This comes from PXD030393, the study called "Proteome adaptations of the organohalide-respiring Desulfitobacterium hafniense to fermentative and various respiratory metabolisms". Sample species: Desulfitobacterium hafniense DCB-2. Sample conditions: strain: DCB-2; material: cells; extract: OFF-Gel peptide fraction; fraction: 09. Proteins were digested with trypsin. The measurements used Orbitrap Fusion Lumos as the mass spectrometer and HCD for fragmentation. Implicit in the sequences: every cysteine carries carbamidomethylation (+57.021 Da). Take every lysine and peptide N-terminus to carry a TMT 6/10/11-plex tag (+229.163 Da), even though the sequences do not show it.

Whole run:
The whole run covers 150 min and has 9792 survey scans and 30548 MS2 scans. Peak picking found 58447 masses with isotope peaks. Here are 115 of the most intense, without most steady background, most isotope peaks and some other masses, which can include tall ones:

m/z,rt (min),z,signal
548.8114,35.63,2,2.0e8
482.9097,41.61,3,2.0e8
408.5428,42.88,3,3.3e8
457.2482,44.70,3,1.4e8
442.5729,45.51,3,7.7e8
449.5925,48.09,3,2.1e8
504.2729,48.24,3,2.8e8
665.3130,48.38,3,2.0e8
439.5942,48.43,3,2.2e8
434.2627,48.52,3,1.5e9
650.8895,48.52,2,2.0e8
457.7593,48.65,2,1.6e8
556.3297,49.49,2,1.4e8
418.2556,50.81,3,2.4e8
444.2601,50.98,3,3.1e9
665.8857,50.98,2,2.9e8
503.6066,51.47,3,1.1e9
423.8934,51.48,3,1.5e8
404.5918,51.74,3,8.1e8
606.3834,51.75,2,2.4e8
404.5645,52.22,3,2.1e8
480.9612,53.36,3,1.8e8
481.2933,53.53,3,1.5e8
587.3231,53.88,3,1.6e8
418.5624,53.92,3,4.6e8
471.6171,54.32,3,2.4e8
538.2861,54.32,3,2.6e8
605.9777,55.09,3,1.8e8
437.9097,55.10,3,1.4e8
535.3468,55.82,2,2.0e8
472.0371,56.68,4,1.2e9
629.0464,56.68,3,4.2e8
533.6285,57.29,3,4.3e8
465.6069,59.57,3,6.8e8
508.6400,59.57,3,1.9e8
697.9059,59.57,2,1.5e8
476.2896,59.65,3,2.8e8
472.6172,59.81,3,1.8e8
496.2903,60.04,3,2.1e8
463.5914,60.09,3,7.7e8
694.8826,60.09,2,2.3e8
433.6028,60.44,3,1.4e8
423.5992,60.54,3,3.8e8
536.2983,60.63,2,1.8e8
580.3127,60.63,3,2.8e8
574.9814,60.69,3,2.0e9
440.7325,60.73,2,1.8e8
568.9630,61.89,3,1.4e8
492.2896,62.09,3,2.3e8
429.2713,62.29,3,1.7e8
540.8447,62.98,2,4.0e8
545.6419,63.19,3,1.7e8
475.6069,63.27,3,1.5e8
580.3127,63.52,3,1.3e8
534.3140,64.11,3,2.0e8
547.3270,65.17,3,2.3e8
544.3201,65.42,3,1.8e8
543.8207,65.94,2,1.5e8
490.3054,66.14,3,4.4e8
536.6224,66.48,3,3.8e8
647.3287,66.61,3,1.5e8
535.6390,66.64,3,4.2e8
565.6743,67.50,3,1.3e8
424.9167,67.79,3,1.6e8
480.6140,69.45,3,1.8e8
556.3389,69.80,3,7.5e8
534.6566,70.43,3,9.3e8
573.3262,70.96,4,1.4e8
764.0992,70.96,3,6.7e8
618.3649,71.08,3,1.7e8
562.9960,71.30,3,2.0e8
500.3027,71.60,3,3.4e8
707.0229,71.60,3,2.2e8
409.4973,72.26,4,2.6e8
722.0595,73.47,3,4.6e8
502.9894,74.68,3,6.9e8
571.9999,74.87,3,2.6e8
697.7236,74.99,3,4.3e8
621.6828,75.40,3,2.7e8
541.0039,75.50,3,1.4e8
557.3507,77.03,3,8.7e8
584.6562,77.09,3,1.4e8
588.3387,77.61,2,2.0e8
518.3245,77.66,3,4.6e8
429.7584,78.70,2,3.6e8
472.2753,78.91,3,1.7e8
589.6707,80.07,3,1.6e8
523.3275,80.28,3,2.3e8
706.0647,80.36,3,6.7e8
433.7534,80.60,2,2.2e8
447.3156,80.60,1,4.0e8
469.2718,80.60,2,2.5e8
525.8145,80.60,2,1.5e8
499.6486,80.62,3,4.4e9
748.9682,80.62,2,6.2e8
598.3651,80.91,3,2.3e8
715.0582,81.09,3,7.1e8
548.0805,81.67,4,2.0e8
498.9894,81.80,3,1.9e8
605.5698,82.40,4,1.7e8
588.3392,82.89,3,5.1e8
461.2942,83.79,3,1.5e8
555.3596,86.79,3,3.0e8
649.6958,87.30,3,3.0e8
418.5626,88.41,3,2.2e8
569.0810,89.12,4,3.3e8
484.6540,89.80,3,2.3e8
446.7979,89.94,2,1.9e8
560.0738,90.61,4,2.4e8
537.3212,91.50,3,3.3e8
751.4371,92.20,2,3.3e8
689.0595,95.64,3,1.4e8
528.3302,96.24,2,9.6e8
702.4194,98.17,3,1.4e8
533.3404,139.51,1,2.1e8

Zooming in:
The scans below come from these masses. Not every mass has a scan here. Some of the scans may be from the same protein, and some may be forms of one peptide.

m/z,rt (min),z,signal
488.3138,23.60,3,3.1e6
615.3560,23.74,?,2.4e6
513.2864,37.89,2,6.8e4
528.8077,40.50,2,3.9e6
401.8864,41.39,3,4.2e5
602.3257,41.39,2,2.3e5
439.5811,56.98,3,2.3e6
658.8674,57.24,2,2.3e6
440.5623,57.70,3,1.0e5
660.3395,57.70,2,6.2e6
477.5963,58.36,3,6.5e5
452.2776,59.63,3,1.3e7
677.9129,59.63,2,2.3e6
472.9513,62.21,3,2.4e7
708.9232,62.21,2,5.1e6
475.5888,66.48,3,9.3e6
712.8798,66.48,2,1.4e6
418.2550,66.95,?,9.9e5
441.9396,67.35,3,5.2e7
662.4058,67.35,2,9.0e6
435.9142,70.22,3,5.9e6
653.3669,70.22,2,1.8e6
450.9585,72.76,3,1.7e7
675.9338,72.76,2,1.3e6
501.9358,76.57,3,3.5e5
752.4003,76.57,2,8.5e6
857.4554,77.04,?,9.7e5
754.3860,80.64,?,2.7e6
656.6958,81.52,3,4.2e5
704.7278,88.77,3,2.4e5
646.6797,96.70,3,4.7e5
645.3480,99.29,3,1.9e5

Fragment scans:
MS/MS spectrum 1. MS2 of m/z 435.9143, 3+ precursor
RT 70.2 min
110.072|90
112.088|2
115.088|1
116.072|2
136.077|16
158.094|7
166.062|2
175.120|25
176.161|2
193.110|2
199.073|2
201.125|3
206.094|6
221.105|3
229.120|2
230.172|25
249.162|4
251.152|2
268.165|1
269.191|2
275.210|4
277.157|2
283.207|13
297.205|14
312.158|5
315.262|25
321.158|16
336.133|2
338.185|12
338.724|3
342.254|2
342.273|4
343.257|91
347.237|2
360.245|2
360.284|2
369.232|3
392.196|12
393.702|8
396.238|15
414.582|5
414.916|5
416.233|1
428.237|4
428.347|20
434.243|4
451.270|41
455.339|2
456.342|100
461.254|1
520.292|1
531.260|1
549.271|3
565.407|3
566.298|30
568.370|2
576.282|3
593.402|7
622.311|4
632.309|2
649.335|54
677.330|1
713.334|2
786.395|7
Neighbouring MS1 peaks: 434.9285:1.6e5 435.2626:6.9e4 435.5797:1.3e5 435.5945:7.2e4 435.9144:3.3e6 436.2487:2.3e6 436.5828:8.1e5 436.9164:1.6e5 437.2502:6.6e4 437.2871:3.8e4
Labelled peaks: 175.120 is y1; 338.185 is y2; 451.270 is y3; 566.298 is y4; 713.334 is y5; 343.257 is b1; 456.342 is b2; 593.402 is b3; 297.205 is b3(2+); 428.237 is b5(2+); 158.094 is y1-NH3; 321.158 is y2-NH3; 434.243 is y3-NH3; 549.271 is y4-NH3; 649.335 is y5-CH4SO; 786.395 is y6-CH4SO; 315.262 is a1; 428.347 is a2; 565.407 is a3; 414.582 is precursor-CH4SO(3+); 201.125 is int DL-CO; 229.120 is int DL; 249.162 is int LY-CO; 251.152 is int IH; 277.157 is int LY; 110.072 is imm(H); 112.088 is imm(R-NH3); 136.077 is imm(Y); 230.172 is whole tag; 414.916 is precursor-CH4SO(3+) isotope
Peptide call: LIHM[Oxidation]DLYR, 99%
From: tRNA threonylcarbamoyladenosine biosynthesis protein TsaE (Dhaf_1390, B8G2C8)

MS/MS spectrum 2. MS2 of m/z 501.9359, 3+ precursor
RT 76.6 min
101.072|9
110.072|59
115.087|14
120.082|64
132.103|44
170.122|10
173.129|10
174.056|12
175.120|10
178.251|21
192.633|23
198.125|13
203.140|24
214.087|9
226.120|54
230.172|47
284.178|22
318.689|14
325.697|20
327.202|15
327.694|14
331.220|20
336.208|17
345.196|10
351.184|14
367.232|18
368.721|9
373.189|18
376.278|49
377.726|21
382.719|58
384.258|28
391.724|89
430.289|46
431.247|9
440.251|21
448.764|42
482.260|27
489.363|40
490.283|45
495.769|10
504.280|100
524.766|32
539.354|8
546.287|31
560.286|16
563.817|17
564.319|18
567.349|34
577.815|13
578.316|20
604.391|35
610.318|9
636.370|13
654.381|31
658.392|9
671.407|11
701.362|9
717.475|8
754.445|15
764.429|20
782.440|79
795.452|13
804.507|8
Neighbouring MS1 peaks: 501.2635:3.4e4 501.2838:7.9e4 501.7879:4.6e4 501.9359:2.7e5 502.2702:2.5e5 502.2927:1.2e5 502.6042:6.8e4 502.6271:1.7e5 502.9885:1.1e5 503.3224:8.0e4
Labelled peaks: 132.103 is y1; 203.140 is y2; 331.220 is b1; 430.289 is b2; 567.349 is b3; 284.178 is b3(2+); 654.381 is b4; 327.694 is b4(2+); 782.440 is b5; 391.724 is b5(2+); 440.251 is b6(2+); 504.280 is b7(2+); 577.815 is b8(2+); 636.370 is b4-H2O; 318.689 is b4-H2O(2+); 764.429 is b5-H2O; 382.719 is b5-H2O(2+); 431.247 is b6-H2O(2+); 495.769 is b7-NH3(2+); 539.354 is a3; 754.445 is a5; 198.125 is int QP-CO; 226.120 is int QP; 373.189 is int PQF; 101.072 is imm(Q); 110.072 is imm(H); 120.082 is imm(F); 230.172 is whole tag
Peptide call: TVHSQPQFM[Oxidation]AL, 99%
From: Homoserine kinase (thrB, B8FU92)

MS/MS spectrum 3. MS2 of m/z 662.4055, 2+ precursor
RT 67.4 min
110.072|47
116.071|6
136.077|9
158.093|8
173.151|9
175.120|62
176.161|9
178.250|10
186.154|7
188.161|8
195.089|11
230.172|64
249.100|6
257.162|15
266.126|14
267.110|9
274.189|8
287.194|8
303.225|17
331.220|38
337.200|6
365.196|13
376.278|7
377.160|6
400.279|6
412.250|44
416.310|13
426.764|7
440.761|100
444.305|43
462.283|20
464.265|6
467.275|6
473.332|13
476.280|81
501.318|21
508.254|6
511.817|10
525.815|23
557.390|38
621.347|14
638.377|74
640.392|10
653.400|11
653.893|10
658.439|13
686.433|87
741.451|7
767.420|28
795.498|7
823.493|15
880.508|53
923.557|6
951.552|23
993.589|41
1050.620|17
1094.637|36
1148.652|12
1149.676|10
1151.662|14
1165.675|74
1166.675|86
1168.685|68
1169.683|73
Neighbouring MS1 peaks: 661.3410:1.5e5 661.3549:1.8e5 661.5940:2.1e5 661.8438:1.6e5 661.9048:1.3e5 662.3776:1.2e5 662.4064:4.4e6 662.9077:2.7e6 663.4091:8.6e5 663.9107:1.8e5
Labelled peaks: 175.120 is y1; 274.189 is y2; 501.318 is y5; 638.377 is y6; 767.420 is y7; 993.589 is y9; 331.220 is b1; 444.305 is b2; 557.390 is b3; 686.433 is b4; 823.493 is b5; 412.250 is b5(2+); 880.508 is b6; 440.761 is b6(2+); 951.552 is b7; 476.280 is b7(2+); 1050.620 is b8; 525.815 is b8(2+); 158.093 is y1-NH3; 257.162 is y2-NH3; 621.347 is y6-NH3; 467.275 is b7-H2O(2+); 303.225 is a1; 416.310 is a2; 658.439 is a4; 795.498 is a5; 923.557 is a7; 653.400 is precursor-H2O(2+); 653.893 is precursor-NH3(2+); 195.089 is int HG; 249.100 is int EH-H2O; 266.126 is int HGA; 267.110 is int EH; 365.196 is int HGAV; 110.072 is imm(H); 230.172 is whole tag
Peptide call: TLLEHGAVVR, 99%
From: precorrin-2 dehydrogenase (Dhaf_3356, B8G2M4)

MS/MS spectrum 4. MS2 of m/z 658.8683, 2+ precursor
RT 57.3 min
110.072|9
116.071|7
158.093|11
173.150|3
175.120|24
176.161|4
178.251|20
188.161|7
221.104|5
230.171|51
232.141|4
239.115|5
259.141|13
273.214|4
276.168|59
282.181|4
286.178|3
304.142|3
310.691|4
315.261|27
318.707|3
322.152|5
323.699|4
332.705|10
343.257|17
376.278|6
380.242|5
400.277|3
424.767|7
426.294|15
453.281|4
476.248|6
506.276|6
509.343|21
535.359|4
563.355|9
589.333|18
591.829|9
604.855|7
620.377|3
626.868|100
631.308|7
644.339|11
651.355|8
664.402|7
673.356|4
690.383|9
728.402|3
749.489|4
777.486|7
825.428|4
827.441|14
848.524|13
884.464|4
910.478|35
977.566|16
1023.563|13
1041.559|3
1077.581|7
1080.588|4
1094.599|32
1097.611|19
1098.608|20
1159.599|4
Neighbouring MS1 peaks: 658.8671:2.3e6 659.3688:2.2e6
Labelled peaks: 175.120 is y1; 276.168 is y2; 476.248 is y4; 589.333 is y5; 690.383 is y6; 827.441 is y7; 343.257 is b1; 728.402 is b4; 1041.559 is b7; 158.093 is y1-NH3; 259.141 is y2-NH3; 673.356 is y6-NH3; 910.478 is y8-CH4SO; 426.294 is b2-CH4SO; 563.355 is b3-CH4SO; 664.402 is b4-CH4SO; 777.486 is b5-CH4SO; 848.524 is b6-CH4SO; 977.566 is b7-CH4SO; 1023.563 is b7-H2O; 315.261 is a1; 626.868 is precursor-CH4SO(2+); 286.178 is int TLA; 110.072 is imm(H); 230.171 is whole tag
Peptide call: LM[Oxidation]HTLAETR, 98%
From: GCN5-related N-acetyltransferase (Dhaf_2123, B8FS21)

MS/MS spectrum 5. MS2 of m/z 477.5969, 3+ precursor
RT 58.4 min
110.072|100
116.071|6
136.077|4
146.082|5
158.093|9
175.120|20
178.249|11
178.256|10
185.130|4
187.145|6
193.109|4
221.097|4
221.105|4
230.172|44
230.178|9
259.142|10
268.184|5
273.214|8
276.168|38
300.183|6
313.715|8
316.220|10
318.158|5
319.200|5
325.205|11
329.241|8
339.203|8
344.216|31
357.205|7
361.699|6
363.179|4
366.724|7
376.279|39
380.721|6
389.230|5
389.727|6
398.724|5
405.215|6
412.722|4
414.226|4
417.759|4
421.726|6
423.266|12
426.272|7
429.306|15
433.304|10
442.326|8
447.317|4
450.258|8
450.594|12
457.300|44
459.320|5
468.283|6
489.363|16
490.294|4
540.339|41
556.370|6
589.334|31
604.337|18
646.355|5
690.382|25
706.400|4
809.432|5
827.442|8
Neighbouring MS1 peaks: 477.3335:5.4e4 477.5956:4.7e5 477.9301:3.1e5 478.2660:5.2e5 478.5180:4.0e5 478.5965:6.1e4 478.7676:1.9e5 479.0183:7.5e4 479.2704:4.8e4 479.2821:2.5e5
Relative to scan 4, this peptide measures about 114.05 Da heavier. The peaks in common include that scan's y1, y2, y5, y6 and y7. Moved by the same mass: scan 4's b1 to 457.300 (b2 here).
Labelled peaks: 175.120 is y1; 276.168 is y2; 405.215 is y3; 589.334 is y5; 690.382 is y6; 827.442 is y7; 414.226 is y7(2+); 344.216 is b1; 457.300 is b2; 604.337 is b3; 421.726 is b5(2+); 158.093 is y1-NH3; 259.142 is y2-NH3; 809.432 is y7-H2O; 540.339 is b3-CH4SO; 412.722 is b5-H2O(2+); 316.220 is a1; 429.306 is a2; 185.130 is int LA; 110.072 is imm(H); 230.172 is whole tag
Peptide call: NLM[Oxidation]HTLAETR, 99%
From: GCN5-related N-acetyltransferase (Dhaf_2123, B8FS21)

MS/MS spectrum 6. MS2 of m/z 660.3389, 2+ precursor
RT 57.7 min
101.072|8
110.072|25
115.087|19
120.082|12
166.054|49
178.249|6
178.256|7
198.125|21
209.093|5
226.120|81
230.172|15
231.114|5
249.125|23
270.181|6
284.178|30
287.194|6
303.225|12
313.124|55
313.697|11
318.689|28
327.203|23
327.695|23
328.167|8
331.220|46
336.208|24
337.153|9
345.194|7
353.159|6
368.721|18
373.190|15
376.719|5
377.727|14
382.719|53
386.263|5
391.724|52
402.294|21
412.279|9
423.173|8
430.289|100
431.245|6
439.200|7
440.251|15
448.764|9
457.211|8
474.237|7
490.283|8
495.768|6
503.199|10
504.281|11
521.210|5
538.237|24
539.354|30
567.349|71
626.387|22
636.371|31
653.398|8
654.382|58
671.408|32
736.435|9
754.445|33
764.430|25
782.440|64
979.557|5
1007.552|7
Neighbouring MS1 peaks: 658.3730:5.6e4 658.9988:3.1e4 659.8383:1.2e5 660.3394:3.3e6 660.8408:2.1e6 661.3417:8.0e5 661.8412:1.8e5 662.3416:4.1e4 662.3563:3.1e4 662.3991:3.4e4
Compared with scan 2, the neutral mass is about 184.12 Da lighter. Shared peaks include scan 2's b2, b3, b4, b4(2+), b5, b5(2+), b6(2+) and b7(2+).
Labelled peaks: 166.054 is y1; 313.124 is y2; 538.237 is y4; 331.220 is b1; 430.289 is b2; 567.349 is b3; 654.382 is b4; 327.695 is b4(2+); 782.440 is b5; 391.724 is b5(2+); 440.251 is b6(2+); 1007.552 is b7; 504.281 is b7(2+); 249.125 is y2-CH4SO; 423.173 is y3-H2O; 474.237 is y4-CH4SO; 521.210 is y4-NH3; 412.279 is b2-H2O; 636.371 is b4-H2O; 318.689 is b4-H2O(2+); 764.430 is b5-H2O; 382.719 is b5-H2O(2+); 431.245 is b6-H2O(2+); 495.768 is b7-NH3(2+); 303.225 is a1; 402.294 is a2; 539.354 is a3; 626.387 is a4; 754.445 is a5; 979.557 is a7; 198.125 is int QP-CO; 226.120 is int QP; 353.159 is int HSQ; 373.190 is int PQF; 101.072 is imm(Q); 110.072 is imm(H); 120.082 is imm(F); 230.172 is whole tag
Peptide call: TVHSQPQFM[Oxidation], 99%
From: Homoserine kinase (thrB, B8FU92)

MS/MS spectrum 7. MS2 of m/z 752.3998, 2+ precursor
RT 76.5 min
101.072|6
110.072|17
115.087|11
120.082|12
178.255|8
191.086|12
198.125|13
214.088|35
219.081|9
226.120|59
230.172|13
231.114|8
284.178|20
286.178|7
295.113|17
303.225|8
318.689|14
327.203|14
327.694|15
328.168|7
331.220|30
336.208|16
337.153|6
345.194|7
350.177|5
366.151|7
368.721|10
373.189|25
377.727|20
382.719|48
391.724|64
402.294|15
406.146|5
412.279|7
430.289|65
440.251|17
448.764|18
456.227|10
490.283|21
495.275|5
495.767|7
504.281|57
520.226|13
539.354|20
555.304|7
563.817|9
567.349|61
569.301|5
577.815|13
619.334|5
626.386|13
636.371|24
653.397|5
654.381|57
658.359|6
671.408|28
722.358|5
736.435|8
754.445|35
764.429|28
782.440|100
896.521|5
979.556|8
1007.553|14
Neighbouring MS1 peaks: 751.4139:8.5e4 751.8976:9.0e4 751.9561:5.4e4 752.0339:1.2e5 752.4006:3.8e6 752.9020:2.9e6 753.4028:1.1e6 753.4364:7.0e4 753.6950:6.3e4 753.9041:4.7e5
Same neutral mass as scan 2, in a different charge state and at about the same time. The peaks in common include scan 2's b2, b3, b4, b5, b5(2+), b6(2+), b7(2+) and b8(2+).
Labelled peaks: 350.177 is y3; 722.358 is y6; 331.220 is b1; 430.289 is b2; 567.349 is b3; 654.381 is b4; 782.440 is b5; 391.724 is b5(2+); 440.251 is b6(2+); 1007.553 is b7; 504.281 is b7(2+); 577.815 is b8(2+); 286.178 is y3-CH4SO; 658.359 is y6-CH4SO; 412.279 is b2-H2O; 636.371 is b4-H2O; 764.429 is b5-H2O; 382.719 is b5-H2O(2+); 495.275 is b7-H2O(2+); 495.767 is b7-NH3(2+); 569.301 is b8-NH3(2+); 303.225 is a1; 402.294 is a2; 539.354 is a3; 626.386 is a4; 754.445 is a5; 979.556 is a7; 191.086 is int M[Oxidation]A-CO; 198.125 is int QP-CO; 219.081 is int M[Oxidation]A; 226.120 is int QP; 295.113 is int FM[Oxidation]; 366.151 is int FM[Oxidation]A; 373.189 is int PQF; 520.226 is int PQFM[Oxidation]; 101.072 is imm(Q); 110.072 is imm(H); 120.082 is imm(F); 230.172 is whole tag
Peptide call: TVHSQPQFM[Oxidation]AL, 99%
From: Homoserine kinase (thrB, B8FU92)

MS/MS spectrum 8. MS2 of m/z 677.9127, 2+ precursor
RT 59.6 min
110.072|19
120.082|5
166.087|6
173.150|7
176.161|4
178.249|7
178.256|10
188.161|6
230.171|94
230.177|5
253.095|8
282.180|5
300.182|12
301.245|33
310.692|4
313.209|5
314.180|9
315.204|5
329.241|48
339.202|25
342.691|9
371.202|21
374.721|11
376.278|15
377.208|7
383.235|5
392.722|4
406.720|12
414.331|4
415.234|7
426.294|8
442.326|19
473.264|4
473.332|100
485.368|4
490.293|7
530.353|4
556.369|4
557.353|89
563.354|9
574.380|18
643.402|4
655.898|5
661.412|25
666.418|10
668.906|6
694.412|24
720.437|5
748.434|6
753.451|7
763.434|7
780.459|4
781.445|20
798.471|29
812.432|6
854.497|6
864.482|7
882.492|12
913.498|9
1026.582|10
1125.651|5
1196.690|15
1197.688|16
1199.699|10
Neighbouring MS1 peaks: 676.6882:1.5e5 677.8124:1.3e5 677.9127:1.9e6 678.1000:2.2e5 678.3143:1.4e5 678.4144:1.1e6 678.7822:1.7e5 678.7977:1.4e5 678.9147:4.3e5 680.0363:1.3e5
Labelled peaks: 376.278 is y1; 473.332 is y2; 574.380 is y3; 661.412 is y4; 798.471 is y5; 913.498 is y6; 1026.582 is y7; 329.241 is b1; 442.326 is b2; 557.353 is b3; 694.412 is b4; 781.445 is b5; 882.492 is b6; 556.369 is y3-H2O; 643.402 is y4-H2O; 780.459 is y5-H2O; 763.434 is b5-H2O; 864.482 is b6-H2O; 301.245 is a1; 414.331 is a2; 666.418 is a4; 753.451 is a5; 854.497 is a6; 668.906 is precursor-H2O(2+); 253.095 is int DH; 110.072 is imm(H); 230.171 is whole tag
Peptide call: VLDHSTPK, 99%
From: DNA primase (dnaG, B8FTY2)

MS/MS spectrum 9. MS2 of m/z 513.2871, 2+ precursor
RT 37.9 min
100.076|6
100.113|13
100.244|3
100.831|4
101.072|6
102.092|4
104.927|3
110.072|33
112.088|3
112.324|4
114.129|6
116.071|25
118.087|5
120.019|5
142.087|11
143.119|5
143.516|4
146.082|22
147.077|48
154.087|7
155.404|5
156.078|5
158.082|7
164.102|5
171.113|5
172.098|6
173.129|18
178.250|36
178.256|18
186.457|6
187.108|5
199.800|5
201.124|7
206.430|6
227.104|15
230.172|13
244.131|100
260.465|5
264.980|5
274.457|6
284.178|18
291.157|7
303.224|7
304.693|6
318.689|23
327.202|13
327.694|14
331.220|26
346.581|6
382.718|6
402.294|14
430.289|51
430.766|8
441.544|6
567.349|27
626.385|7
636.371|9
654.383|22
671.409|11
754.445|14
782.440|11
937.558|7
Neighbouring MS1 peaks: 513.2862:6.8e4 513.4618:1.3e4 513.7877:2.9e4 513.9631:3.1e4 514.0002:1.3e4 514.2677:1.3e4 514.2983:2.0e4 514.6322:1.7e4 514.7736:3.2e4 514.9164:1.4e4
Relative to scan 6, this peptide measures about 294.10 Da lighter. Shared peaks include scan 6's b1, b2, b3, b4, b4(2+) and b5. Moved by the same mass: scan 6's y4 to 244.131 (y2 here).
Labelled peaks: 147.077 is y1; 244.131 is y2; 331.220 is b1; 430.289 is b2; 567.349 is b3; 654.383 is b4; 327.694 is b4(2+); 782.440 is b5; 227.104 is y2-NH3; 636.371 is b4-H2O; 318.689 is b4-H2O(2+); 382.718 is b5-H2O(2+); 303.224 is a1; 402.294 is a2; 626.385 is a4; 754.445 is a5; 101.072 is imm(Q); 110.072 is imm(H); 230.172 is whole tag
Peptide call: TVHSQPQ, 98%
From: Homoserine kinase (thrB, B8FU92)

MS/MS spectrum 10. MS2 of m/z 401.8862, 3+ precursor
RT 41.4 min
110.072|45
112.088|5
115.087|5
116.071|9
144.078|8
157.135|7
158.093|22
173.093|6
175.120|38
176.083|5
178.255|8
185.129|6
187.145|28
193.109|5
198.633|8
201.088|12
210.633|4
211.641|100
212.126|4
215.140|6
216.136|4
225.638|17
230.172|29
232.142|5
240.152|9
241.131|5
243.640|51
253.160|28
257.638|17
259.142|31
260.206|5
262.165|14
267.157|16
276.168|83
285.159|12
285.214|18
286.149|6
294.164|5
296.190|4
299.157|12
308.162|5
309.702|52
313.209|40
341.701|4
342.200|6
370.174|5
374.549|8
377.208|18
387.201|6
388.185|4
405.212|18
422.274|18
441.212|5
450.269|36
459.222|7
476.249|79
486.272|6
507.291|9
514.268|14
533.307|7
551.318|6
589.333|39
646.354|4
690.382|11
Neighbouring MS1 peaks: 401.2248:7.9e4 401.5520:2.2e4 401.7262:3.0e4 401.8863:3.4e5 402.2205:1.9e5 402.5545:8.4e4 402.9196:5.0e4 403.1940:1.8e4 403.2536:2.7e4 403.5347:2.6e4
Against scan 4, the neutral mass is about 113.09 Da lighter. Recurring here: that scan's y1, y2, y4, y5 and y6.
Labelled peaks: 175.120 is y1; 276.168 is y2; 405.212 is y3; 476.249 is y4; 589.333 is y5; 690.382 is y6; 377.208 is b1; 514.268 is b2; 257.638 is b2(2+); 308.162 is b3(2+); 158.093 is y1-NH3; 259.142 is y2-NH3; 387.201 is y3-H2O; 388.185 is y3-NH3; 459.222 is y4-NH3; 450.269 is b2-CH4SO; 551.318 is b3-CH4SO; 299.157 is b3-H2O(2+); 486.272 is a2; 157.135 is int LA-CO; 173.093 is int AE-CO; 185.129 is int LA; 187.145 is int TL-CO; 201.088 is int AE; 215.140 is int TL; 110.072 is imm(H); 112.088 is imm(R-NH3); 230.172 is whole tag
Peptide call: M[Oxidation]HTLAETR, 99%
From: GCN5-related N-acetyltransferase (Dhaf_2123, B8FS21)

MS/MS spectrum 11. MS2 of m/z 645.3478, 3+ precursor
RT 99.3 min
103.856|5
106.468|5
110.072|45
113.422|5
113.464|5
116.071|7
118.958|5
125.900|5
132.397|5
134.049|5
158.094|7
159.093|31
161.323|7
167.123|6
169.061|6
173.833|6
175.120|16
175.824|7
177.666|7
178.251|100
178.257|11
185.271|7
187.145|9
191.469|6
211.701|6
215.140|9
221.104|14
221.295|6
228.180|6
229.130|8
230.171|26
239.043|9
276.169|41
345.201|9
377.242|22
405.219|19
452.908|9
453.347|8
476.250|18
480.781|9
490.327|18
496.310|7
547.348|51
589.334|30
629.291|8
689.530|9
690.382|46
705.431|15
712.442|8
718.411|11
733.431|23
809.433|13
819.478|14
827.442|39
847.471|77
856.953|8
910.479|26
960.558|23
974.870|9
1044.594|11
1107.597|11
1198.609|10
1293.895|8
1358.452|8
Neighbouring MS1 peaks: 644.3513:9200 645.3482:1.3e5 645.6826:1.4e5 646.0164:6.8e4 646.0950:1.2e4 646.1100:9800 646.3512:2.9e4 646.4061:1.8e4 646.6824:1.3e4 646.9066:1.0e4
Against scan 5, this peptide measures about 503.25 Da heavier. Recurring here: that scan's y1, y2, y5, y6 and y7. Moved by the same mass: scan 5's b1 to 847.471 (b5 here), b2 to 960.558 (b6 here), b3 to 1107.597 (b7 here).
Labelled peaks: 175.120 is y1; 276.169 is y2; 476.250 is y4; 589.334 is y5; 690.382 is y6; 827.442 is y7; 377.242 is b1; 490.327 is b2; 547.348 is b3; 733.431 is b4; 847.471 is b5; 960.558 is b6; 1107.597 is b7; 158.094 is y1-NH3; 809.433 is y7-H2O; 405.219 is y7-H2O(2+); 910.479 is y8-CH4SO; 705.431 is a4; 819.478 is a5; 187.145 is int TL-CO; 215.140 is int TL; 110.072 is imm(H); 159.093 is imm(W); 230.171 is whole tag
Peptide call: FIGWNLM[Oxidation]HTLAETR, 99%
From: GCN5-related N-acetyltransferase (Dhaf_2123, B8FS21)

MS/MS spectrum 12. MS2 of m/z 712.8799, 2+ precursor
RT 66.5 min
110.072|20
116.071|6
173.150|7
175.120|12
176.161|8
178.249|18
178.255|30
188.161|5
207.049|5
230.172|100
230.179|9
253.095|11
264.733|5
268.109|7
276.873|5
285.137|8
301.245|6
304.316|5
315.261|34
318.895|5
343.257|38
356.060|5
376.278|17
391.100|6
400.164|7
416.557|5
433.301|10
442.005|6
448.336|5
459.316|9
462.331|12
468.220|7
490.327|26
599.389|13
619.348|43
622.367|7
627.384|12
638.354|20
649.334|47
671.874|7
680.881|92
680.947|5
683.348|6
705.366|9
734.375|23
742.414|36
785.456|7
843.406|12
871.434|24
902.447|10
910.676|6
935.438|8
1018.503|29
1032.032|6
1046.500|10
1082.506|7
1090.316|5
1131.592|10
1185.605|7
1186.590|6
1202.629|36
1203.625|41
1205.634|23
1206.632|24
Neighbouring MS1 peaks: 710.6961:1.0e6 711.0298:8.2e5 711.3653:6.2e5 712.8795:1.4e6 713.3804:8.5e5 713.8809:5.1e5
Labelled peaks: 376.278 is y1; 683.348 is y3; 935.438 is y5; 468.220 is y5(2+); 1082.506 is y6; 343.257 is b1; 490.327 is b2; 627.384 is b3; 742.414 is b4; 902.447 is b5; 459.316 is y2-CH4SO; 619.348 is y3-CH4SO; 734.375 is y4-CH4SO; 871.434 is y5-CH4SO; 1018.503 is y6-CH4SO; 315.261 is a1; 462.331 is a2; 599.389 is a3; 680.881 is precursor-CH4SO(2+); 400.164 is int FHD; 110.072 is imm(H); 230.172 is whole tag
Peptide call: LFHDCM[Oxidation]K, 99%
From: DNA primase (dnaG, B8FTY2)

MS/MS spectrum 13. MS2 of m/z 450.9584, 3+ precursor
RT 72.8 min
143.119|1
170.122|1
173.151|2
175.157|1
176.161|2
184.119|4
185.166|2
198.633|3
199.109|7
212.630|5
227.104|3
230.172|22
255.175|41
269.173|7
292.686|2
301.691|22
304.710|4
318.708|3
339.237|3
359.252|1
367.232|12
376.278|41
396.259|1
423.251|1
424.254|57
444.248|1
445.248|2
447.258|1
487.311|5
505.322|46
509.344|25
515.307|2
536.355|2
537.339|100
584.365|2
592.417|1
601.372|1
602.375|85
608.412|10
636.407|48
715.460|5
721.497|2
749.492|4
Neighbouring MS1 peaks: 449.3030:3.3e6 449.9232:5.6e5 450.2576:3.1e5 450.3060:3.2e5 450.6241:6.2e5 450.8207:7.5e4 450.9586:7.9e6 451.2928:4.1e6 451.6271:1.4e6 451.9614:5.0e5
Labelled peaks: 376.278 is y1; 505.322 is y2; 602.375 is y3; 301.691 is y3(2+); 715.460 is y4; 367.232 is b1; 184.119 is b1(2+); 424.254 is b2; 212.630 is b2(2+); 537.339 is b3; 269.173 is b3(2+); 636.407 is b4; 318.708 is b4(2+); 749.492 is b5; 359.252 is y1-NH3; 487.311 is y2-H2O; 584.365 is y3-H2O; 292.686 is y3-H2O(2+); 339.237 is a1; 396.259 is a2; 509.344 is a3; 608.412 is a4; 721.497 is a5; 199.109 is int PE-CO; 227.104 is int PE; 230.172 is whole tag
Peptide call: HGIVLPEK, 99%
From: DNA primase (dnaG, B8FTY2)

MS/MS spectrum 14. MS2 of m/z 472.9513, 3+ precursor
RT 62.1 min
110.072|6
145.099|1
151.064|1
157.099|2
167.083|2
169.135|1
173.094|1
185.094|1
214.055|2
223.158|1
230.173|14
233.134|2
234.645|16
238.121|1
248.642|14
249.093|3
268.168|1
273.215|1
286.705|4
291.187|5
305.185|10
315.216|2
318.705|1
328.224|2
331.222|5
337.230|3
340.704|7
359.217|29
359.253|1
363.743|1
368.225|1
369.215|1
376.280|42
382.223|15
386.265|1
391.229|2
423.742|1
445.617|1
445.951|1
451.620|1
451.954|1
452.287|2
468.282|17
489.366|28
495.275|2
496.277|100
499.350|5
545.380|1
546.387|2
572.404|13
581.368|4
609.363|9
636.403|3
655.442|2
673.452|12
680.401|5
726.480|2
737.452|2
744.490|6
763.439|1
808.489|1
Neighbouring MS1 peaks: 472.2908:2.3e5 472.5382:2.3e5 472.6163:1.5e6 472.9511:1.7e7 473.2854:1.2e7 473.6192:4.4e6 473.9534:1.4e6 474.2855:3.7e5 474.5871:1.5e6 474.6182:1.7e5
Labelled peaks: 376.280 is y1; 489.366 is y2; 636.403 is y3; 318.705 is y3(2+); 737.452 is y4; 808.489 is y5; 359.217 is b1; 496.277 is b2; 248.642 is b2(2+); 609.363 is b3; 305.185 is b3(2+); 680.401 is b4; 340.704 is b4(2+); 391.229 is b5(2+); 359.253 is y1-NH3; 572.404 is y3-CH4SO; 286.705 is y3-CH4SO(2+); 673.452 is y4-CH4SO; 744.490 is y5-CH4SO; 452.287 is y6-H2O(2+); 763.439 is b5-H2O; 382.223 is b5-H2O(2+); 331.222 is a1; 468.282 is a2; 581.368 is a3; 451.620 is precursor-CH4SO(3+); 145.099 is int AT-CO; 173.094 is int AT; 249.093 is int TM[Oxidation]; 110.072 is imm(H); 230.173 is whole tag; 451.954 is precursor-CH4SO(3+) isotope
Peptide call: EHIATM[Oxidation]IK, 99%
From: GCN5-related N-acetyltransferase (Dhaf_2123, B8FS21)

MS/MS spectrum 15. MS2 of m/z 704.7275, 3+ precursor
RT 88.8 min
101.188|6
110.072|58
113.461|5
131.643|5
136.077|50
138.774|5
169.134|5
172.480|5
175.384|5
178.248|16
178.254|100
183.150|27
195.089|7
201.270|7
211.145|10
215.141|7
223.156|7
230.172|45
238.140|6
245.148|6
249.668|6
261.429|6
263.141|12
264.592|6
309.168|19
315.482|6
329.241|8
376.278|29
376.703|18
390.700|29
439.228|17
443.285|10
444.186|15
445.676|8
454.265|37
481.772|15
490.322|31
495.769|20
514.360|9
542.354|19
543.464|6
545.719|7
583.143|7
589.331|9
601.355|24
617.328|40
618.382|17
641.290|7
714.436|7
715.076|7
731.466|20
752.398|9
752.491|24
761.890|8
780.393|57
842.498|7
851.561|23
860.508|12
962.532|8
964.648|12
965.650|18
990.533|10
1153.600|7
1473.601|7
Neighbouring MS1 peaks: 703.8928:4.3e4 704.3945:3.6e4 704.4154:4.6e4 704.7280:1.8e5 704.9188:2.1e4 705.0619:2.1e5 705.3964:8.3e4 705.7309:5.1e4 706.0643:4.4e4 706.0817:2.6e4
Labelled peaks: 376.278 is y1; 490.322 is y2; 618.382 is y3; 731.466 is y4; 860.508 is y5; 454.265 is b2; 617.328 is b3; 309.168 is b3(2+); 780.393 is b4; 390.700 is b4(2+); 439.228 is b5(2+); 990.533 is b6; 495.769 is b6(2+); 1153.600 is b7; 601.355 is y3-NH3; 714.436 is y4-NH3; 842.498 is y5-H2O; 589.331 is a3; 752.398 is a4; 962.532 is a6; 183.150 is int PI-CO; 211.145 is int PI; 263.141 is int YV; 110.072 is imm(H); 136.077 is imm(Y); 230.172 is whole tag
Peptide call: SHYYPIYVELQNK, 99%
From: precorrin-2 dehydrogenase (Dhaf_3356, B8G2M4)

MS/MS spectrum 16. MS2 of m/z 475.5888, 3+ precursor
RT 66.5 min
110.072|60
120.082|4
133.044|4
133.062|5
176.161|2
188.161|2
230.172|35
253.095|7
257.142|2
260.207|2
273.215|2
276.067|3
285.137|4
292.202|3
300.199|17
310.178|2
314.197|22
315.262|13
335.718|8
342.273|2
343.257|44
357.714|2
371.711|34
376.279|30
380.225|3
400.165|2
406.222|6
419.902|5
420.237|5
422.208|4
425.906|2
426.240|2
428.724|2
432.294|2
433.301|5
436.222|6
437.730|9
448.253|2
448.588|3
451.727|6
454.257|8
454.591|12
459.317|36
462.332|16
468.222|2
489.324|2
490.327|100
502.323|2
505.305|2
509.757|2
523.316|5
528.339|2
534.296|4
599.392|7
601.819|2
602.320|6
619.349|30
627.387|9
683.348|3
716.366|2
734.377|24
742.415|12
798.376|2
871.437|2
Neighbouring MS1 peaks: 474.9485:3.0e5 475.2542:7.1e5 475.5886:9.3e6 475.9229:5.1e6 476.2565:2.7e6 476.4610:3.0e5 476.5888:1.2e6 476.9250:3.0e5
Same neutral mass as scan 12, at another charge and at about the same time. Recurring here: that scan's b1, b2, b3, b4, y1, y3 and y5(2+).
Labelled peaks: 376.279 is y1; 523.316 is y2; 683.348 is y3; 798.376 is y4; 468.222 is y5(2+); 343.257 is b1; 490.327 is b2; 627.387 is b3; 314.197 is b3(2+); 742.415 is b4; 371.711 is b4(2+); 451.727 is b5(2+); 459.317 is y2-CH4SO; 505.305 is y2-H2O; 619.349 is y3-CH4SO; 734.377 is y4-CH4SO; 871.437 is y5-CH4SO; 436.222 is y5-CH4SO(2+); 315.262 is a1; 462.332 is a2; 599.392 is a3; 454.257 is precursor-CH4SO(3+); 253.095 is int HD; 257.142 is int FH-CO; 276.067 is int DC; 285.137 is int FH; 400.165 is int FHD; 110.072 is imm(H); 120.082 is imm(F); 133.044 is imm(C(cam)); 230.172 is whole tag; 454.591 is precursor-CH4SO(3+) isotope
Peptide call: LFHDCM[Oxidation]K, 99%
From: DNA primase (dnaG, B8FTY2)

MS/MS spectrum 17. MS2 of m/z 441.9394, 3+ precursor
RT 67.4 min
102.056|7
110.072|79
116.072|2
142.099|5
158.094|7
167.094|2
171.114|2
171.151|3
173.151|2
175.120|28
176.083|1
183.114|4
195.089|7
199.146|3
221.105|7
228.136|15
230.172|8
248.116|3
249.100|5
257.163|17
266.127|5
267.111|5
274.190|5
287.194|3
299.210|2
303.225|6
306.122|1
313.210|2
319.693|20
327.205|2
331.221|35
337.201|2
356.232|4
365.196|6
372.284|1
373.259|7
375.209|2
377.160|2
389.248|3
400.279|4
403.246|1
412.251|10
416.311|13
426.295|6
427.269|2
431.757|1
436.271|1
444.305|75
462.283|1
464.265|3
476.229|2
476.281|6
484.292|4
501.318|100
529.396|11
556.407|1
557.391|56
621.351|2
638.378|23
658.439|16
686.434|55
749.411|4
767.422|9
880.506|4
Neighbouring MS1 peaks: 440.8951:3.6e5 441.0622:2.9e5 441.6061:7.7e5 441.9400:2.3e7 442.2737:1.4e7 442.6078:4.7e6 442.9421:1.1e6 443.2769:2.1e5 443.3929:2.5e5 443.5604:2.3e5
The same neutral mass as scan 3, in a different charge state and at about the same time. Recurring here: scan 3's b4, b5(2+), b7(2+), y1, y2, y5, y6 and y7.
Labelled peaks: 175.120 is y1; 274.190 is y2; 373.259 is y3; 501.318 is y5; 638.378 is y6; 319.693 is y6(2+); 767.422 is y7; 331.221 is b1; 444.305 is b2; 557.391 is b3; 686.434 is b4; 412.251 is b5(2+); 476.281 is b7(2+); 158.094 is y1-NH3; 257.163 is y2-NH3; 356.232 is y3-NH3; 427.269 is y4-NH3; 484.292 is y5-NH3; 621.351 is y6-NH3; 749.411 is y7-H2O; 375.209 is y7-H2O(2+); 426.295 is b2-H2O; 403.246 is b5-H2O(2+); 431.757 is b6-H2O(2+); 303.225 is a1; 416.311 is a2; 529.396 is a3; 658.439 is a4; 167.094 is int HG-CO; 171.114 is int AV; 171.151 is int VV-CO; 195.089 is int HG; 199.146 is int VV; 228.136 is int GAV; 249.100 is int EH-H2O; 266.127 is int HGA; 267.111 is int EH; 327.205 is int GAVV; 365.196 is int HGAV; 102.056 is imm(E); 110.072 is imm(H); 230.172 is whole tag
Peptide call: TLLEHGAVVR, 99%
From: precorrin-2 dehydrogenase (Dhaf_3356, B8G2M4)

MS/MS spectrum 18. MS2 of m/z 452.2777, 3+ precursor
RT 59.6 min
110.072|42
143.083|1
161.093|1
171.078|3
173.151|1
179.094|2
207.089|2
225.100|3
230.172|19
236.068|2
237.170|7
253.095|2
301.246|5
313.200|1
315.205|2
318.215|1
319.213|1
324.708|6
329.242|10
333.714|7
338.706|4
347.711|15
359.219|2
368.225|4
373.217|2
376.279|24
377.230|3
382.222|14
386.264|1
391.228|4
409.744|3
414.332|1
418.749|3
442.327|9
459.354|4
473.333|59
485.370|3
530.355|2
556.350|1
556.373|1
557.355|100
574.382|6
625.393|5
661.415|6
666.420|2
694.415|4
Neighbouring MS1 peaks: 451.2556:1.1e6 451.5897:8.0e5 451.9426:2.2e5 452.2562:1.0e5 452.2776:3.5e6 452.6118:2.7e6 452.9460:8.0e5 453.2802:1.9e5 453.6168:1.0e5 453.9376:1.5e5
Same neutral mass as scan 8, at another charge and at about the same time. Shared peaks include that scan's b1, b2, b3, b4, y1, y2, y3 and y4.
Labelled peaks: 376.279 is y1; 473.333 is y2; 237.170 is y2(2+); 574.382 is y3; 661.415 is y4; 329.242 is b1; 442.327 is b2; 557.355 is b3; 694.415 is b4; 347.711 is b4(2+); 391.228 is b5(2+); 556.373 is y3-H2O; 338.706 is b4-H2O(2+); 382.222 is b5-H2O(2+); 301.246 is a1; 414.332 is a2; 666.420 is a4; 207.089 is int HS-H2O; 225.100 is int HS; 253.095 is int DH; 110.072 is imm(H); 230.172 is whole tag
Peptide call: VLDHSTPK, 99%
From: DNA primase (dnaG, B8FTY2)

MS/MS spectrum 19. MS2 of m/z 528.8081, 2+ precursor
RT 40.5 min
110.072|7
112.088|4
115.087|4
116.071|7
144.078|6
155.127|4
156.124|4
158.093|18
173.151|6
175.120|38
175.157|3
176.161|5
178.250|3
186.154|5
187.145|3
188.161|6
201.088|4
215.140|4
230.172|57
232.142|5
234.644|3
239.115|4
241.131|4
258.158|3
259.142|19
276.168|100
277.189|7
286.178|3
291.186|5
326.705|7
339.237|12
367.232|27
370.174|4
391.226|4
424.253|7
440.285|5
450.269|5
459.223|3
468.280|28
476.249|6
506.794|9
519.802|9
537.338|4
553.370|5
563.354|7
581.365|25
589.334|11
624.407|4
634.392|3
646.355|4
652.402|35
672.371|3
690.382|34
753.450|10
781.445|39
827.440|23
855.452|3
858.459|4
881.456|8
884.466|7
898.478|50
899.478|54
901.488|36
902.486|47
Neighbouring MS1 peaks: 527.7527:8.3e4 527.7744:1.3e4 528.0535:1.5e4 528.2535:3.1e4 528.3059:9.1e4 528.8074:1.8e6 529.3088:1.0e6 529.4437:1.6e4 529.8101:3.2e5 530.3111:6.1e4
Compared with scan 10, the neutral mass is about 147.04 Da lighter. Recurring here: scan 10's y1, y2, y4, y5 and y6. Shifted by that mass: scan 10's b2 to 367.232 (b1 here).
Labelled peaks: 175.120 is y1; 276.168 is y2; 476.249 is y4; 589.334 is y5; 690.382 is y6; 367.232 is b1; 468.280 is b2; 581.365 is b3; 652.402 is b4; 326.705 is b4(2+); 781.445 is b5; 391.226 is b5(2+); 158.093 is y1-NH3; 258.158 is y2-H2O; 259.142 is y2-NH3; 459.223 is y4-NH3; 672.371 is y6-H2O; 450.269 is b2-H2O; 563.354 is b3-H2O; 634.392 is b4-H2O; 339.237 is a1; 440.285 is a2; 553.370 is a3; 624.407 is a4; 753.450 is a5; 519.802 is precursor-H2O(2+); 187.145 is int TL-CO; 201.088 is int AE; 215.140 is int TL; 286.178 is int TLA; 110.072 is imm(H); 112.088 is imm(R-NH3); 230.172 is whole tag
Peptide call: HTLAETR, 99%
From: GCN5-related N-acetyltransferase (Dhaf_2123, B8FS21)

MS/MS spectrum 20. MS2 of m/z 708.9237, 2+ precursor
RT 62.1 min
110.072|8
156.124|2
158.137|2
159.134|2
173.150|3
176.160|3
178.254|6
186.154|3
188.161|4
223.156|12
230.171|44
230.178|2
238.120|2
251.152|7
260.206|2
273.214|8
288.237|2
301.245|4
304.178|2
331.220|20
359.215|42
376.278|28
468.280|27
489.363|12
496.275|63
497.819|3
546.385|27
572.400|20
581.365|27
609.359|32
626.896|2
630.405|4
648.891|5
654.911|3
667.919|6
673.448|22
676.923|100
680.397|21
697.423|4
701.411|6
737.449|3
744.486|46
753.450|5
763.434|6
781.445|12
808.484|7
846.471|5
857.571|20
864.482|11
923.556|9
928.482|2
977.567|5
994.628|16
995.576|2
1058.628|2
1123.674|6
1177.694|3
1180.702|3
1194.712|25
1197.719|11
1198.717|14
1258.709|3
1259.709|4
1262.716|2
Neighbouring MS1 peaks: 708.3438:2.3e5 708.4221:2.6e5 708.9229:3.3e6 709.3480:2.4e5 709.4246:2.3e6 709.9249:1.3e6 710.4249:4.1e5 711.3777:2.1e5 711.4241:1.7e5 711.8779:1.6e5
The same neutral mass as scan 14, in a different charge state and at about the same time. The peaks in common include scan 14's b1, b2, b3, b4, y1, y2, y4 and y5.
Labelled peaks: 376.278 is y1; 489.363 is y2; 737.449 is y4; 808.484 is y5; 1058.628 is y7; 359.215 is b1; 496.275 is b2; 609.359 is b3; 680.397 is b4; 781.445 is b5; 928.482 is b6; 572.400 is y3-CH4SO; 673.448 is y4-CH4SO; 744.486 is y5-CH4SO; 857.571 is y6-CH4SO; 994.628 is y7-CH4SO; 763.434 is b5-H2O; 864.482 is b6-CH4SO; 977.567 is b7-CH4SO; 331.220 is a1; 468.280 is a2; 581.365 is a3; 753.450 is a5; 676.923 is precursor-CH4SO(2+); 110.072 is imm(H); 230.171 is whole tag
Peptide call: EHIATM[Oxidation]IK, 99%
From: GCN5-related N-acetyltransferase (Dhaf_2123, B8FS21)

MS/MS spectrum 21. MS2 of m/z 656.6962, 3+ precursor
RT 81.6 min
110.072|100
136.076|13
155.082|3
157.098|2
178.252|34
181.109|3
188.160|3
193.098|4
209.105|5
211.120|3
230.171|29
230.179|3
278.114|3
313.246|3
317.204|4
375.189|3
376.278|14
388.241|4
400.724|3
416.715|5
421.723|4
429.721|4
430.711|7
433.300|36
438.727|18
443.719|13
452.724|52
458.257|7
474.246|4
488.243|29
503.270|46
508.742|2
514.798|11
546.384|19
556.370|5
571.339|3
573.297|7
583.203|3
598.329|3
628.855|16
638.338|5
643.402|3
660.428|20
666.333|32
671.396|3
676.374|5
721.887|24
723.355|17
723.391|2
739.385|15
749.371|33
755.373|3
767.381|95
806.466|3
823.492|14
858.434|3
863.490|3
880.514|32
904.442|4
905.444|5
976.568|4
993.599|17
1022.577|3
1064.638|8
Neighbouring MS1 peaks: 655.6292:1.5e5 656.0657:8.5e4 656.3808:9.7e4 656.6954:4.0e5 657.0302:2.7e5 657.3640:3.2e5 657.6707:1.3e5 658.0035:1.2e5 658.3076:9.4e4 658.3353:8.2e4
Labelled peaks: 376.278 is y1; 433.300 is y2; 546.384 is y3; 660.428 is y4; 823.492 is y5; 880.514 is y6; 993.599 is y7; 1064.638 is y8; 317.204 is b1; 388.241 is b2; 503.270 is b3; 666.333 is b4; 767.381 is b5; 904.442 is b6; 452.724 is b6(2+); 488.243 is b7(2+); 573.297 is b9(2+); 643.402 is y4-NH3; 806.466 is y5-NH3; 863.490 is y6-NH3; 976.568 is y7-NH3; 749.371 is b5-H2O; 443.719 is b6-H2O(2+); 638.338 is a4; 739.385 is a5; 181.109 is int HA-CO; 209.105 is int HA; 278.114 is int YN; 110.072 is imm(H); 136.076 is imm(Y); 230.171 is whole tag
Peptide call: SADYTHALGYNLGK, 99%
From: tRNA threonylcarbamoyladenosine biosynthesis protein TsaE (Dhaf_1390, B8G2C8)

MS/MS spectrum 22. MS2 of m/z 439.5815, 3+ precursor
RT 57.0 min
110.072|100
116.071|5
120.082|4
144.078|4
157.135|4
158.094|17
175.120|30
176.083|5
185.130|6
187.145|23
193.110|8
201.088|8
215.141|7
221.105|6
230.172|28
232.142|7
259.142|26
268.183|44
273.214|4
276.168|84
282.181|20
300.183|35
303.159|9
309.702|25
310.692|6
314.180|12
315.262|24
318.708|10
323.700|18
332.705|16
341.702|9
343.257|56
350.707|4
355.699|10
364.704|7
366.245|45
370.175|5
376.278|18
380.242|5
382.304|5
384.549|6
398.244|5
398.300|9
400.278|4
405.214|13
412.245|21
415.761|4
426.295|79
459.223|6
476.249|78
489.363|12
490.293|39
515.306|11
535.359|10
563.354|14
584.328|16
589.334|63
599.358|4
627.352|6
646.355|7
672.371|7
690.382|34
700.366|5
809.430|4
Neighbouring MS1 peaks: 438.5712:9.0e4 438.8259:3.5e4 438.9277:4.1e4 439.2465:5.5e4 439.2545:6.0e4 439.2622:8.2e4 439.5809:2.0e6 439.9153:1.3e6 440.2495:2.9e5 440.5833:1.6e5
Same neutral mass as scan 4, in a different charge state and at about the same time. Recurring here: scan 4's b1, y1, y2, y4, y5 and y6.
Labelled peaks: 175.120 is y1; 276.168 is y2; 405.214 is y3; 476.249 is y4; 589.334 is y5; 690.382 is y6; 343.257 is b1; 490.293 is b2; 627.352 is b3; 314.180 is b3(2+); 364.704 is b4(2+); 158.094 is y1-NH3; 259.142 is y2-NH3; 459.223 is y4-NH3; 672.371 is y6-H2O; 809.430 is y7-H2O; 426.295 is b2-CH4SO; 563.354 is b3-CH4SO; 355.699 is b4-H2O(2+); 412.245 is b5-H2O(2+); 315.262 is a1; 599.358 is a3; 157.135 is int LA-CO; 185.130 is int LA; 187.145 is int TL-CO; 201.088 is int AE; 215.141 is int TL; 110.072 is imm(H); 230.172 is whole tag
Peptide call: LM[Oxidation]HTLAETR, 99%
From: GCN5-related N-acetyltransferase (Dhaf_2123, B8FS21)

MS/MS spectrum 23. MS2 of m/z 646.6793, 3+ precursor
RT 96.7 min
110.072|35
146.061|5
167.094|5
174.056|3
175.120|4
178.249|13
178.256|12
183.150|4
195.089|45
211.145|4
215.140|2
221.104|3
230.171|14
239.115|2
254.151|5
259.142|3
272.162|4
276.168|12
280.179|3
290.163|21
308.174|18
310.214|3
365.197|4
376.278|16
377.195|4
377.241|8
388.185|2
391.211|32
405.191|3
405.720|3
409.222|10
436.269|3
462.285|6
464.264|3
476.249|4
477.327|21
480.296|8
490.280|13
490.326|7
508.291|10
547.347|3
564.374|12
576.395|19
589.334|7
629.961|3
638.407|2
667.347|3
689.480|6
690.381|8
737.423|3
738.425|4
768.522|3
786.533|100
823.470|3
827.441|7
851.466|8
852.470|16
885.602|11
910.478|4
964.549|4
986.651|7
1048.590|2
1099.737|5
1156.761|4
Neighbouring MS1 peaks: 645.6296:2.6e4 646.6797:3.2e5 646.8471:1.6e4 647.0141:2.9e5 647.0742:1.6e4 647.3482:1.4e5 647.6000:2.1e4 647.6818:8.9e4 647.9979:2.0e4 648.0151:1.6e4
Relative to scan 11, this peptide measures about 3.99 Da heavier. The peaks in common include that scan's b2, b3, y1, y2, y4, y5, y6 and y7. Moved by the same mass: scan 11's b4 to 737.423, b5 to 851.466, b6 to 964.549.
Labelled peaks: 175.120 is y1; 276.168 is y2; 476.249 is y4; 589.334 is y5; 690.381 is y6; 827.441 is y7; 377.241 is b1; 490.326 is b2; 547.347 is b3; 737.423 is b4; 851.466 is b5; 964.549 is b6; 259.142 is y2-NH3; 388.185 is y3-NH3; 910.478 is y8-CH4SO; 823.470 is a5; 110.072 is imm(H); 230.171 is whole tag
Peptide call: FIGW[Trp->Kynurenin]NLM[Oxidation]HTLAETR, 90%
From: GCN5-related N-acetyltransferase (Dhaf_2123, B8FS21)

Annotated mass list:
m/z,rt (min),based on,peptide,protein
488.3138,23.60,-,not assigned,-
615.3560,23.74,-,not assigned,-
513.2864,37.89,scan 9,TVHSQPQ,thrB
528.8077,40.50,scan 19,HTLAETR,GCN5-related N-acetyltransferase (B8FS21)
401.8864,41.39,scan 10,M[Oxidation]HTLAETR,GCN5-related N-acetyltransferase (B8FS21)
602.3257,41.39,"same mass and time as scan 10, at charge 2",M[Oxidation]HTLAETR,GCN5-related N-acetyltransferase (B8FS21)
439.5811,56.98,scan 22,LM[Oxidation]HTLAETR,GCN5-related N-acetyltransferase (B8FS21)
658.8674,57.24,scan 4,LM[Oxidation]HTLAETR,GCN5-related N-acetyltransferase (B8FS21)
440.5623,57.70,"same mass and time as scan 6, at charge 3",TVHSQPQFM[Oxidation],thrB
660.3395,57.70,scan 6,TVHSQPQFM[Oxidation],thrB
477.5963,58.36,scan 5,NLM[Oxidation]HTLAETR,GCN5-related N-acetyltransferase (B8FS21)
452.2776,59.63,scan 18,VLDHSTPK,dnaG
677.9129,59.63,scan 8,VLDHSTPK,dnaG
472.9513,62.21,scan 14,EHIATM[Oxidation]IK,GCN5-related N-acetyltransferase (B8FS21)
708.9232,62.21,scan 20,EHIATM[Oxidation]IK,GCN5-related N-acetyltransferase (B8FS21)
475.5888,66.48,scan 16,LFHDCM[Oxidation]K,dnaG
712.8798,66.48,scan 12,LFHDCM[Oxidation]K,dnaG
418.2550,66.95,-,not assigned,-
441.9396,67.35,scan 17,TLLEHGAVVR,precorrin-2 dehydrogenase (B8G2M4)
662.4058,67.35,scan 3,TLLEHGAVVR,precorrin-2 dehydrogenase (B8G2M4)
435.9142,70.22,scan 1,LIHM[Oxidation]DLYR,tRNA threonylcarbamoyladenosine biosynthesis protein TsaE (B8G2C8)
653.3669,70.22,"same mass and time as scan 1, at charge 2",LIHM[Oxidation]DLYR,tRNA threonylcarbamoyladenosine biosynthesis protein TsaE (B8G2C8)
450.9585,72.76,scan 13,HGIVLPEK,dnaG
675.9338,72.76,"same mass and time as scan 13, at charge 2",HGIVLPEK,dnaG
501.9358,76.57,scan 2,TVHSQPQFM[Oxidation]AL,thrB
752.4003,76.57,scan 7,TVHSQPQFM[Oxidation]AL,thrB
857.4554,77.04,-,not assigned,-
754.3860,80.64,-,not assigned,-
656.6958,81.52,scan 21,SADYTHALGYNLGK,tRNA threonylcarbamoyladenosine biosynthesis protein TsaE (B8G2C8)
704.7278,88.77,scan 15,SHYYPIYVELQNK,precorrin-2 dehydrogenase (B8G2M4)
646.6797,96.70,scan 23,FIGW[Trp->Kynurenin]NLM[Oxidation]HTLAETR,GCN5-related N-acetyltransferase (B8FS21)
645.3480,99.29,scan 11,FIGWNLM[Oxidation]HTLAETR,GCN5-related N-acetyltransferase (B8FS21)

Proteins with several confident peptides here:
- Scans 1 and 21: 2 peptides of tRNA threonylcarbamoyladenosine biosynthesis protein TsaE (Dhaf_1390, B8G2C8). These scans cover residues 9-22 and 79-86 of its 167 residues.
- Scans 2, 6, 7 and 9: 3 peptides of Homoserine kinase (thrB, B8FU92). These scans cover residues 153-163 of its 297 residues.
- Scans 3, 15 and 17: 2 peptides of precorrin-2 dehydrogenase (Dhaf_3356, B8G2M4). These scans cover residues 2-14 and 31-40 of its 212 residues.
- Scans 4, 5, 10, 11, 14, 19, 20, 22 and 23: 6 peptides of GCN5-related N-acetyltransferase (Dhaf_2123, B8FS21). These scans cover residues 39-60 of its 179 residues.
- Scans 8, 12, 13, 16 and 18: 3 peptides of DNA primase (dnaG, B8FTY2). These scans cover residues 93-100, 228-235 and 562-568 of its 614 residues.